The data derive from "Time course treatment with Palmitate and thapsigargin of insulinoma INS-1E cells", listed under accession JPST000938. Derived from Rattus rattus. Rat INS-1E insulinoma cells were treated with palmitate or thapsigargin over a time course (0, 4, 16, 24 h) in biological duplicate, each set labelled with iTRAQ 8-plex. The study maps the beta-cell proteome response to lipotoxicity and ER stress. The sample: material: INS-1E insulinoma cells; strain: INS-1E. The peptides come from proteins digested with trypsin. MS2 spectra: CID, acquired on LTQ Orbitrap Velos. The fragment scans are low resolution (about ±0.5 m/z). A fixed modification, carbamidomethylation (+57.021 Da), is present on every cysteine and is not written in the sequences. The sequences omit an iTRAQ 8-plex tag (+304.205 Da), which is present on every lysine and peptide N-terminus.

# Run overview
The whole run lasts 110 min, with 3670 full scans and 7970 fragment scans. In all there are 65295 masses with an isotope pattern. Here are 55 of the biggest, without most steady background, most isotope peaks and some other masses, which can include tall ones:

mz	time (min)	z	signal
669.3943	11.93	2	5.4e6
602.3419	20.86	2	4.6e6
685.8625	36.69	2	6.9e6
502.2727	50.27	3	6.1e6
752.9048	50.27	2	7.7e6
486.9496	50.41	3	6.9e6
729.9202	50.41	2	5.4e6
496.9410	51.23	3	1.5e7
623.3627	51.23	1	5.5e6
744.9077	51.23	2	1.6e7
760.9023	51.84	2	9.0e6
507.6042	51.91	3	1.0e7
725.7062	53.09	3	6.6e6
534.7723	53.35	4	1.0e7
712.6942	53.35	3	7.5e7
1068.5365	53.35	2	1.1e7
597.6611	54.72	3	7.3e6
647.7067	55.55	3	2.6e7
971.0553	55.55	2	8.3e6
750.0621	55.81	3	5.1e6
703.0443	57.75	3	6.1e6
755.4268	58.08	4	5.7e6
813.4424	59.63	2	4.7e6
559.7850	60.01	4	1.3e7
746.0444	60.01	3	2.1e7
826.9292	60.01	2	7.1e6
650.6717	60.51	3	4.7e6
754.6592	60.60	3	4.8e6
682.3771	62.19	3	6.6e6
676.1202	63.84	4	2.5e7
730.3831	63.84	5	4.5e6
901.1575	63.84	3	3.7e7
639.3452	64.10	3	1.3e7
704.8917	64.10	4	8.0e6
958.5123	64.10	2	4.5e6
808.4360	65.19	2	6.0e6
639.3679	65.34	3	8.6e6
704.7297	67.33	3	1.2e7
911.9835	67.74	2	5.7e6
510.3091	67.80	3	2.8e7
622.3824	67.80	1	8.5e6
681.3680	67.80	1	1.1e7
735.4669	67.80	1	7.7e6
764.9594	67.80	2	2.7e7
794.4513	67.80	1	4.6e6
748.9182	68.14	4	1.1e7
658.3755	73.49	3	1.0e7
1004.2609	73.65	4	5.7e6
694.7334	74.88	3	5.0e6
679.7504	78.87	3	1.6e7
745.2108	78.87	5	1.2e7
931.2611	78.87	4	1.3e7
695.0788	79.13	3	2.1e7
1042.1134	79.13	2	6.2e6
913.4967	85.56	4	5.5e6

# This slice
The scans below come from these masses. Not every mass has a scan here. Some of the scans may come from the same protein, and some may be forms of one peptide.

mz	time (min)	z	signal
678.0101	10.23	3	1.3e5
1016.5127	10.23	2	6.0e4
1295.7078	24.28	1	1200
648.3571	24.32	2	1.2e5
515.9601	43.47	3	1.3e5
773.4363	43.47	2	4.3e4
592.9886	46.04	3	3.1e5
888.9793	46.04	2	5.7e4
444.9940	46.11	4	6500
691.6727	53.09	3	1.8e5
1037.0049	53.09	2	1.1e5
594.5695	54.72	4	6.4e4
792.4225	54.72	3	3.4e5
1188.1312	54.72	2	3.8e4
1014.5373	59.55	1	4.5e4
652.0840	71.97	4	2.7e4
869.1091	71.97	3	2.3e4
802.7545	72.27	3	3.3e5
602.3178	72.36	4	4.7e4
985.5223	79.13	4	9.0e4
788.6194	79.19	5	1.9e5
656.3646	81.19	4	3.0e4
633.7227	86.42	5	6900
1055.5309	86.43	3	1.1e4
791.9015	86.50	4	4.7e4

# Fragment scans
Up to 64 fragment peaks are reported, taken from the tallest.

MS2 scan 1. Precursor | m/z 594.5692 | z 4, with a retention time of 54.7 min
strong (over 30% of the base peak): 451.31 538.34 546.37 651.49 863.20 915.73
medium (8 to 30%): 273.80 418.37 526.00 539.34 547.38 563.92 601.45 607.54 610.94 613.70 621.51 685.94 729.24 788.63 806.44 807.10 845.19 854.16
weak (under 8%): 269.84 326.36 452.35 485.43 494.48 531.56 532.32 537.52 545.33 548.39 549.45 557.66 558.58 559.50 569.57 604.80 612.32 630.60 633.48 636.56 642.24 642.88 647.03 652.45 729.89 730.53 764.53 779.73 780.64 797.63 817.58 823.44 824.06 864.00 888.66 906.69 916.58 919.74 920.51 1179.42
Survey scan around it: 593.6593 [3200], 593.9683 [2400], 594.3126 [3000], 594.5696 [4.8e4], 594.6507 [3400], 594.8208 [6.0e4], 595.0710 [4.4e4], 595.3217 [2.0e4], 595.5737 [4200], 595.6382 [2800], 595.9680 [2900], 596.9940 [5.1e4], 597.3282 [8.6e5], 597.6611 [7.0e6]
Likeliest peptide: LQPSSTSESM(ox)DQLLSK (very high)
From: Ataxin 2 (Atxn2, A0A8I5ZRB2, Rattus norvegicus)
Assignments: b2++ 273.80 | y3++ 326.36 | b1+ 418.37 | y1+ 451.31 | y1+ iso1 452.35 | y2+ 538.34 | y2+ iso1 539.34 | b2+ 546.37 | b2+ iso1 547.38 | y8++ 621.51 | y3-H2O+ 633.48 | y3+ 651.49 | y3+ iso1 652.45 | y9++ 685.94 | y10++ 729.24 | b4+ 730.53 | y4+ 764.53 | b12++ 806.44 | b5+ 817.58 | y12++ 823.44 | b13-H2O++ 854.16 | b13++ 863.20 | y14++ 915.73

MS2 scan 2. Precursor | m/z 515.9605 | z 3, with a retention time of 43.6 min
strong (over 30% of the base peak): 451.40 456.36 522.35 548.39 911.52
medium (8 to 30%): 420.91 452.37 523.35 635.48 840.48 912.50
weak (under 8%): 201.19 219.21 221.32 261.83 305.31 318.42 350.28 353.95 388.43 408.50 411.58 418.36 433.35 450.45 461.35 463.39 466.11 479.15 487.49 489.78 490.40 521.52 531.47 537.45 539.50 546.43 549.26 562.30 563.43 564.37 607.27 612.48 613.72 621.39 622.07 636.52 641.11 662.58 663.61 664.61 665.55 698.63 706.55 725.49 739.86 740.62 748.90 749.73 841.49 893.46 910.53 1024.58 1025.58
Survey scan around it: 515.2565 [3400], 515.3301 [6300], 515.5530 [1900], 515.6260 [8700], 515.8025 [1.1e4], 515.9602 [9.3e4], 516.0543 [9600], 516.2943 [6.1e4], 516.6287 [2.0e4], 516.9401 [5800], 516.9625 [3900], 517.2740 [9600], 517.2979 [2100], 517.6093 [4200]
Likeliest peptide: QEYDALAK (very high)
From: THO complex subunit 7 (Thoc7, A0A8I6ABD9, Rattus norvegicus)
Assignments: y2++ 261.83 | y3++ 318.42 | b4++ 420.91 | y1+ 451.40 | y1+ iso1 452.37 | b5++ 456.36 | y2+ 522.35 | y2+ iso1 523.35 | b7++ 548.39 | b2+ 562.30 | b2+ iso1 563.43 | y3+ 635.48 | y3+ iso1 636.52 | y4+ 706.55 | b4+ 840.48 | b4+ iso1 841.49 | b5+ 911.52 | b5+ iso1 912.50 | b6+ 1024.58 | b6+ iso1 1025.58

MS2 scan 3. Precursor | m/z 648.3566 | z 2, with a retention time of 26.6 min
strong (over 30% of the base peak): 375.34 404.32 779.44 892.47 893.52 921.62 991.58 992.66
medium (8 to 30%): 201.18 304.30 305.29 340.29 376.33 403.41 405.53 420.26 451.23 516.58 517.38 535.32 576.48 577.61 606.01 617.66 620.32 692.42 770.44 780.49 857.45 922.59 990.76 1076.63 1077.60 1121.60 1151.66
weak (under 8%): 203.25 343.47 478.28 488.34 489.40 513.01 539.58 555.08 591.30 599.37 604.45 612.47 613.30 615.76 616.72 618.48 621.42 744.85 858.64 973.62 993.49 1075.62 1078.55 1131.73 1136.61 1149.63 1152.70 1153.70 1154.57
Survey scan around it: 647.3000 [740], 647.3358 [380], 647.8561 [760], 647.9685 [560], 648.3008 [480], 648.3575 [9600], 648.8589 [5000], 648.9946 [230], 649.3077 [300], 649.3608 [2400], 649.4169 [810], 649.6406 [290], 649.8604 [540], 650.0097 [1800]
Likeliest peptide: VISTTDAER (very high)
From: Phosphoacetylglucosamine mutase (Pgm3, A6I1U8, Rattus norvegicus)
Assignments: y2+ 304.30 | y3+ 375.34 | b1+ 404.32 | b2+ 517.38 | a3+ 576.48 | y5+ 591.30 | b3+ 604.45 | y6+ 692.42 | y7+ 779.44 | y7+ iso1 780.49 | y8+ 892.47 | y8+ iso1 893.52 | b6+ 921.62 | b6+ iso1 922.59 | b8+ 1121.60

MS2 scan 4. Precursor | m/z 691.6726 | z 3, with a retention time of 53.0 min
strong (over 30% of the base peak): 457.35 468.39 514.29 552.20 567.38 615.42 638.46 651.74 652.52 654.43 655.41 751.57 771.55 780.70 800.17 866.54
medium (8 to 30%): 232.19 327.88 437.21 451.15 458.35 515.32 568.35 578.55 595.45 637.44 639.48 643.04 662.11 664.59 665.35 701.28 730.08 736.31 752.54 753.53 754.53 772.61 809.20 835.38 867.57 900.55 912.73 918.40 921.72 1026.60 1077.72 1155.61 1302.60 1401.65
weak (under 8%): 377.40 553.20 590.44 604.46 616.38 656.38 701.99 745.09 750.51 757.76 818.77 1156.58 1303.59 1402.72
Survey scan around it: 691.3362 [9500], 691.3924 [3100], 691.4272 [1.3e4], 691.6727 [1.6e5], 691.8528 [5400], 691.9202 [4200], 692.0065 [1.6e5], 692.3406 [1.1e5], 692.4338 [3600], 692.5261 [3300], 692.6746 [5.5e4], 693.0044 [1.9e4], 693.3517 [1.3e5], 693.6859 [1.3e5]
Likeliest peptide: YVAIDCEM(ox)VGTGPQGR (very high)
From: Apoptosis-enhancing nuclease (Aen, B2GUW6, Rattus norvegicus)
Assignments: y2+ 232.19 | y8-H2O++ 377.40 | y4+ 457.35 | y4+ iso1 458.35 | b1+ 468.39 | y5+ 514.29 | y5+ iso1 515.32 | b2+ 567.38 | b2+ iso1 568.35 | b7++ 578.55 | y11-H2O++ 595.45 | y11++ 604.46 | y6+ 615.42 | y6+ iso1 616.38 | b3+ 638.46 | b3+ iso1 639.48 | b8-H2O++ 643.04 | b8++ 651.74 | y7-H2O+ 654.43 | y7-H2O+ iso1 655.41 | y12++ 662.11 | b9++ 701.28 | b10++ 730.08 | y14-H2O++ 745.09 | b4+ 751.57 | b4+ iso1 752.54 | y8+ 771.55 | y8+ iso1 772.61 | b11++ 780.70 | b12-H2O++ 800.17 | b12++ 809.20 | b5+ 866.54 | b5+ iso1 867.57 | y9-H2O+ 900.55 | b14-H2O++ 912.73 | y9+ 918.40 | b14++ 921.72 | b6+ 1026.60 | b7+ 1155.61 | b7+ iso1 1156.58 | b8+ 1302.60 | b8+ iso1 1303.59 | b9+ 1401.65 | b9+ iso1 1402.72

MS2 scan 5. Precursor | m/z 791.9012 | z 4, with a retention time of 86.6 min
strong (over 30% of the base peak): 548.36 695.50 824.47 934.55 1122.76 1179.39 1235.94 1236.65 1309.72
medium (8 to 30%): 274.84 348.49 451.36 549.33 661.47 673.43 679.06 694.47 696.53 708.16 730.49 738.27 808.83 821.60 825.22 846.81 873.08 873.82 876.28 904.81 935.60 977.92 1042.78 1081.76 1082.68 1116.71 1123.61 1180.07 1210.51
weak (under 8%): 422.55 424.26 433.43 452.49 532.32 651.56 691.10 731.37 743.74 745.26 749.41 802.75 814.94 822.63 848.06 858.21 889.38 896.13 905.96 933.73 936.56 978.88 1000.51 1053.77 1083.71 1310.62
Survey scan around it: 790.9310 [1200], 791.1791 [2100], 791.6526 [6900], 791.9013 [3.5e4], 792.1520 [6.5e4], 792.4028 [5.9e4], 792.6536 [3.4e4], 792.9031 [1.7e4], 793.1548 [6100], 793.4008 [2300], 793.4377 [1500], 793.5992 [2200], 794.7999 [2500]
Likeliest peptide: GAVECLFEM(ox)GFEEGETHLIFPK (very high)
From: Peptide-N(4)-(N-acetyl-beta-glucosaminyl)asparagine amidase (Ngly1, Q5XI55, Rattus norvegicus)
Assignments: y2++ 274.84 | y3++ 348.49 | y1+ 451.36 | y1+ iso1 452.49 | b3+ 532.32 | y2+ 548.36 | y2+ iso1 549.33 | b4+ 661.47 | y9++ 673.43 | y3+ 695.50 | y3+ iso1 696.53 | y11++ 802.75 | b5+ 821.60 | b5+ iso1 822.63 | y12++ 876.28 | y13++ 904.81 | b6+ 934.55 | b6+ iso1 935.60 | y14++ 977.92 | y15++ 1042.78 | b7+ 1081.76 | b17++ 1122.76 | b18++ 1179.39 | b8+ 1210.51 | b19++ 1235.94

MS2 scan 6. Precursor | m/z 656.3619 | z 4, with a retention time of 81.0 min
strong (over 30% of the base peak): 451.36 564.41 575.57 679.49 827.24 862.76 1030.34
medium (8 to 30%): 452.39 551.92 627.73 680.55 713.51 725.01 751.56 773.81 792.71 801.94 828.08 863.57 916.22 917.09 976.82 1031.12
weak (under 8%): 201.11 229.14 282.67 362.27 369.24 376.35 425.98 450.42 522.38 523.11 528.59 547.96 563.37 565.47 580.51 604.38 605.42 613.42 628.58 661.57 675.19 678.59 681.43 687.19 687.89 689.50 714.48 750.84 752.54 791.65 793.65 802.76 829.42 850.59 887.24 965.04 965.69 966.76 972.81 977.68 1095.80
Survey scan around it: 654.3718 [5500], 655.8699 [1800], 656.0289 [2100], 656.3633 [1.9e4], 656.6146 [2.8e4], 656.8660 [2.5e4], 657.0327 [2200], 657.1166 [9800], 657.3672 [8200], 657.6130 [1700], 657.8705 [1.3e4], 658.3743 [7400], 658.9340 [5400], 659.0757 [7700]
Likeliest peptide: ADIFVDPVLH(ox)TACALDIK (low) / ADIFVDP(ox)VLHTACALDIK (low)
The fragments leave the site open.
From: Golgi apparatus protein 1 (Glg1, Q62638, Rattus norvegicus)
Assignments (best match): b1+ 376.35 | y1+ 451.36 | y1+ iso1 452.39 | y2+ 564.41 | y2+ iso1 565.47 | b3+ 604.38 | b3+ iso1 605.42 | y3+ 679.49 | y3+ iso1 680.55 | b4+ 751.56 | b4+ iso1 752.54 | y4+ 792.71 | y4+ iso1 793.65 | y12++ 829.42 | b5+ 850.59 | y5+ 863.57 | y13++ 887.24 | b14++ 916.22 | b6+ 965.69 | b6+ iso1 966.76 | b16++ 1030.34

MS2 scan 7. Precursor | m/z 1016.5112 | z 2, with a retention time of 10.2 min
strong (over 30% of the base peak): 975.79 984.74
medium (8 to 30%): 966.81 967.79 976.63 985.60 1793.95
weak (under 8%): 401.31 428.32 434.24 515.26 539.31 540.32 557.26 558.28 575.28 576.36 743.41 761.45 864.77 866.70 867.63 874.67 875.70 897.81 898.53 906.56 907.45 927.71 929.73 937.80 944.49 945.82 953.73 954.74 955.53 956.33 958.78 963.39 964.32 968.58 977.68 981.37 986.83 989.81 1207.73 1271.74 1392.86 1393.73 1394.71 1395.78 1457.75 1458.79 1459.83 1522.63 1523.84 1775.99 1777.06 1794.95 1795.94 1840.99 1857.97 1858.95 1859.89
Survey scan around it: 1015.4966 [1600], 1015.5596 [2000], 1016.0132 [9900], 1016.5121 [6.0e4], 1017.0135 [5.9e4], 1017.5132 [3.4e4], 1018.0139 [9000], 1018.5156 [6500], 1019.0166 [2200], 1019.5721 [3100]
Likeliest peptide: EKEM(ox)EADERDR (high)
From: RNA-binding protein 25 (Rbm25, A0A8I6GMR5, Rattus norvegicus)
Assignments: y4-H2O+ 557.26 | y4+ 575.28 | y4+ iso1 576.36 | b2+ 866.70 | b2+ iso1 867.63 | b10++ 929.73 | b5+ 1271.74 | b7+ 1457.75 | b7+ iso1 1458.79 | b10+ 1857.97 | b10+ iso1 1858.95

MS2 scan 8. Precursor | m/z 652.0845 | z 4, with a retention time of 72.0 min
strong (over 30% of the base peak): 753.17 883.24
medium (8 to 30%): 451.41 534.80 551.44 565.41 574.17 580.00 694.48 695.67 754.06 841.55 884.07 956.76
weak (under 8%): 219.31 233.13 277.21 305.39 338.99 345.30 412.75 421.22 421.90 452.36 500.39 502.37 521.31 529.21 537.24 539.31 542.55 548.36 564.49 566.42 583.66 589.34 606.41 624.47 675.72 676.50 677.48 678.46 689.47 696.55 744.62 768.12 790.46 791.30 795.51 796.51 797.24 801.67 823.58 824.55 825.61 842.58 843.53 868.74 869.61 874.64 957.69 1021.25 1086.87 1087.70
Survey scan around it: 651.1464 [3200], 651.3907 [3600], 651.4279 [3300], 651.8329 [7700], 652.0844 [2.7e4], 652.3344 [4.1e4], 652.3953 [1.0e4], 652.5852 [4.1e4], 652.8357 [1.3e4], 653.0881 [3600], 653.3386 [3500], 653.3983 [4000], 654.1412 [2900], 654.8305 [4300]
Likeliest peptide: RIDFYFDENPYFENK (very high)
From: Protein SET (Set, Q63945, Rattus norvegicus)
Assignments: y1+ 451.41 | b5++ 500.39 | y2-NH3+ 548.36 | y6++ 551.44 | y2+ 565.41 | y2+ iso1 566.42 | b6++ 574.17 | y3-H2O+ 676.50 | y3-NH3+ 677.48 | y3-NH3+ iso1 678.46 | y3+ 694.48 | y3+ iso1 695.67 | b9++ 753.17 | y4-NH3+ 824.55 | y4-NH3+ iso1 825.61 | y4+ 841.55 | y4+ iso1 842.58 | b11++ 883.24 | b12++ 956.76 | b13++ 1021.25

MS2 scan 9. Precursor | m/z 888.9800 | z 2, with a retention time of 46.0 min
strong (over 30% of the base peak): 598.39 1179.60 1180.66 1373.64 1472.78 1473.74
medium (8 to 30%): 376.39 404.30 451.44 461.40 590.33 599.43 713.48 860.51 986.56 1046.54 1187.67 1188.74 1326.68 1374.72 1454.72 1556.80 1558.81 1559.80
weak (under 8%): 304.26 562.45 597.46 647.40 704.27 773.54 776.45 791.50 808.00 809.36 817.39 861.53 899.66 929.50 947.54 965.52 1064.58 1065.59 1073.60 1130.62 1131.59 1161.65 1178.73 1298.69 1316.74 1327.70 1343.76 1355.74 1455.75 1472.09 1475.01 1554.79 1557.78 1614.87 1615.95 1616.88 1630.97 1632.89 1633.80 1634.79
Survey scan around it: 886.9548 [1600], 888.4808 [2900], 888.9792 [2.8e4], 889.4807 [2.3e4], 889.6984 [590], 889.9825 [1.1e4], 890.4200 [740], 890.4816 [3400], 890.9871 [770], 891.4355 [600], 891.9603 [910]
Likeliest peptide: VGEGGSSSVDFK (very high)
From: E3 ubiquitin-protein ligase HUWE1 (Huwe1, P51593, Rattus norvegicus)
Assignments: a1+ 376.39 | b1+ 404.30 | y1+ 451.44 | b2+ 461.40 | a3+ 562.45 | b3+ 590.33 | y2+ 598.39 | y2+ iso1 599.43 | b4+ 647.40 | b5+ 704.27 | y3+ 713.48 | b6-H2O+ 773.54 | b6+ 791.50 | b7-H2O+ 860.51 | b7-H2O+ iso1 861.53 | y5+ 899.66 | b8-H2O+ 947.54 | b8+ 965.52 | y6+ 986.56 | b9-H2O+ 1046.54 | b9+ 1064.58 | b9+ iso1 1065.59 | y7+ 1073.60 | y8+ 1130.62 | y8+ iso1 1131.59 | b10-H2O+ 1161.65 | b10+ 1179.60 | b10+ iso1 1180.66 | y9+ 1187.67 | y9+ iso1 1188.74 | y10+ 1316.74 | b11+ 1326.68 | b11+ iso1 1327.70 | y11-H2O+ 1355.74 | y11+ 1373.64 | y11+ iso1 1374.72

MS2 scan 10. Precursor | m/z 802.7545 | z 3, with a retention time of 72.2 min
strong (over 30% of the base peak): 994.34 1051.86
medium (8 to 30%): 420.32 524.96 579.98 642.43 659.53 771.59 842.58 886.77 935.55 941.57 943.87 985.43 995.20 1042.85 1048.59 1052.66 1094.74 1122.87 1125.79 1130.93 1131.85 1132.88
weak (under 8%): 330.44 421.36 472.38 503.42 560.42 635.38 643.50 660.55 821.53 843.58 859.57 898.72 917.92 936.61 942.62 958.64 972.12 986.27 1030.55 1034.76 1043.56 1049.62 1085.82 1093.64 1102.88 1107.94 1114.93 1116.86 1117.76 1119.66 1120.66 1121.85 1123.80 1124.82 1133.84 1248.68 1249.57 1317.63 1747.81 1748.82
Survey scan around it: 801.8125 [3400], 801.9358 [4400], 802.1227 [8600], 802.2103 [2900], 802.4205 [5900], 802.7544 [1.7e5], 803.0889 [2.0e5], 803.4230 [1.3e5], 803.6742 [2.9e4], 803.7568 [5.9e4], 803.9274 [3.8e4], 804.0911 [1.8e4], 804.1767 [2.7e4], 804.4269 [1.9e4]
Likeliest peptide: DTNGENIAESLVAEGLASRR (very high)
From: Staphylococcal nuclease domain-containing protein 1 (Snd1, Q66X93, Rattus norvegicus)
Assignments: y6++ 330.44 | b1+ 420.32 | b1+ iso1 421.36 | y4-NH3+ 472.38 | b2-H2O+ 503.42 | b7++ 524.96 | y11++ 579.98 | b3+ 635.38 | y6-NH3+ 642.43 | y6-NH3+ iso1 643.50 | y6+ 659.53 | y6+ iso1 660.55 | y7-NH3+ 771.59 | b5+ 821.53 | y8-NH3+ 842.58 | y8-NH3+ iso1 843.58 | y8+ 859.57 | y17++ 886.77 | b6+ 935.55 | b6+ iso1 936.61 | y9-NH3+ 941.57 | y9-NH3+ iso1 942.62 | y18++ 943.87 | y9+ 958.64 | y19-H2O++ or y19-NH3++ 985.43 | y19++ 994.34 | b7-H2O+ 1030.55 | b7+ 1048.59 | b7+ iso1 1049.62 | b19++ 1116.86 | b8+ 1119.66 | b9+ 1248.68 | b9+ iso1 1249.57 | b10-H2O+ 1317.63 | b14+ 1747.81 | b14+ iso1 1748.82

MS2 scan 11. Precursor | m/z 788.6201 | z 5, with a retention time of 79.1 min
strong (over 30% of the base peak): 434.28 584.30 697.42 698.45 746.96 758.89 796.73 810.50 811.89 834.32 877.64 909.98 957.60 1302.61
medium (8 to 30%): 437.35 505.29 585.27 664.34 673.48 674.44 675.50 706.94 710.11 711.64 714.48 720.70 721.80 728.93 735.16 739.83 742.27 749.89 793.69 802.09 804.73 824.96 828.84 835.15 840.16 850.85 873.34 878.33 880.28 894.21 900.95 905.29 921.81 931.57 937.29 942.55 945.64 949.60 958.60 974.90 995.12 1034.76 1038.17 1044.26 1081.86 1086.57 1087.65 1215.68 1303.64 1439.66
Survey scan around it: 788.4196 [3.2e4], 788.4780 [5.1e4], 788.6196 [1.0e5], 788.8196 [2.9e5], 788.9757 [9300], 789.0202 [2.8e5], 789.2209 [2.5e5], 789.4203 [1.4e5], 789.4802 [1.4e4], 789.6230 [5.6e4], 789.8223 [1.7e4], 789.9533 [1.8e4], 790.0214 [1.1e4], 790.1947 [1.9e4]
Likeliest peptide: EAPPRELTEEEKQQILHSEEFLIFFDR (very high)
From: Cytoplasmic dynein 1 intermediate chain 1 (Dync1i1, Q63100, Rattus norvegicus)
Assignments: b1+ 434.28 | y3+ 437.35 | b2+ 505.29 | y4+ 584.30 | y4+ iso1 585.27 | b9++ 664.34 | y5+ 697.42 | y5+ iso1 698.45 | b10++ 728.93 | b14+++ 758.89 | b11++ 793.69 | b15+++ 796.73 | y6+ 810.50 | b16+++ 834.32 | y7+ 957.60 | y7+ iso1 958.60 | y8+ 1086.57 | y8+ iso1 1087.65 | y9+ 1215.68 | y10+ 1302.61 | y10+ iso1 1303.64 | y11+ 1439.66

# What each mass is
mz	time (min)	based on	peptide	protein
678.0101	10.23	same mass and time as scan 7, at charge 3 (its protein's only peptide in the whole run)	EKEM(ox)EADERDR	Rbm25 (rests on one peptide)
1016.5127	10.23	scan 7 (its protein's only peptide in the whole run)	EKEM(ox)EADERDR	Rbm25 (rests on one peptide)
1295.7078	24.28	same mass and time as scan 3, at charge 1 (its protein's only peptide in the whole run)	VISTTDAER	Pgm3 (rests on one peptide)
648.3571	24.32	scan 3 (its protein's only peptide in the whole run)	VISTTDAER	Pgm3 (rests on one peptide)
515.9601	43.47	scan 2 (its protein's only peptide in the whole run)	QEYDALAK	Thoc7 (rests on one peptide)
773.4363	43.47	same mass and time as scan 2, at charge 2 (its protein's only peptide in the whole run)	QEYDALAK	Thoc7 (rests on one peptide)
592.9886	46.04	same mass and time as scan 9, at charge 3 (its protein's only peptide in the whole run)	VGEGGSSSVDFK	Huwe1 (rests on one peptide)
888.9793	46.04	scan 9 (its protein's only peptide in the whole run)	VGEGGSSSVDFK	Huwe1 (rests on one peptide)
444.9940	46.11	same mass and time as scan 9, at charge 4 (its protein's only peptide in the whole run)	VGEGGSSSVDFK	Huwe1 (rests on one peptide)
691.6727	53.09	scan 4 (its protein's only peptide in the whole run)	YVAIDCEM(ox)VGTGPQGR	Aen (rests on one peptide)
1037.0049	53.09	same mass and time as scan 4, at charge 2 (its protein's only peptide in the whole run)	YVAIDCEM(ox)VGTGPQGR	Aen (rests on one peptide)
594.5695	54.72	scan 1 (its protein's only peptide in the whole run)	LQPSSTSESM(ox)DQLLSK	Atxn2 (rests on one peptide)
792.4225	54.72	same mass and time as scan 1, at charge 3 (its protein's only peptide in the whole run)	LQPSSTSESM(ox)DQLLSK	Atxn2 (rests on one peptide)
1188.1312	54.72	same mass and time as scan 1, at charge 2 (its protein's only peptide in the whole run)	LQPSSTSESM(ox)DQLLSK	Atxn2 (rests on one peptide)
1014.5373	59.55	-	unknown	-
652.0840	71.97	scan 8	RIDFYFDENPYFENK	Set
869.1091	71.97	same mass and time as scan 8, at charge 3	RIDFYFDENPYFENK	Set
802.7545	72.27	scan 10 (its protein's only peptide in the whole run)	DTNGENIAESLVAEGLASRR	Snd1 (rests on one peptide)
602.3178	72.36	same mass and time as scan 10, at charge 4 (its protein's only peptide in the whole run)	DTNGENIAESLVAEGLASRR	Snd1 (rests on one peptide)
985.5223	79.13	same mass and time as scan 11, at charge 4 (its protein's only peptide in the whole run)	EAPPRELTEEEKQQILHSEEFLIFFDR	Dync1i1 (rests on one peptide)
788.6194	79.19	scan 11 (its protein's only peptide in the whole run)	EAPPRELTEEEKQQILHSEEFLIFFDR	Dync1i1 (rests on one peptide)
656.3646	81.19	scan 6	ADIFVDPVLH(ox)TACALDIK (site uncertain)	Glg1
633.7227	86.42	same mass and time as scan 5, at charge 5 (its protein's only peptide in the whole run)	GAVECLFEM(ox)GFEEGETHLIFPK	Ngly1 (rests on one peptide)
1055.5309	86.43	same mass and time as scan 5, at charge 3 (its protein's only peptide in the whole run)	GAVECLFEM(ox)GFEEGETHLIFPK	Ngly1 (rests on one peptide)
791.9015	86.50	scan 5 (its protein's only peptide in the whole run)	GAVECLFEM(ox)GFEEGETHLIFPK	Ngly1 (rests on one peptide)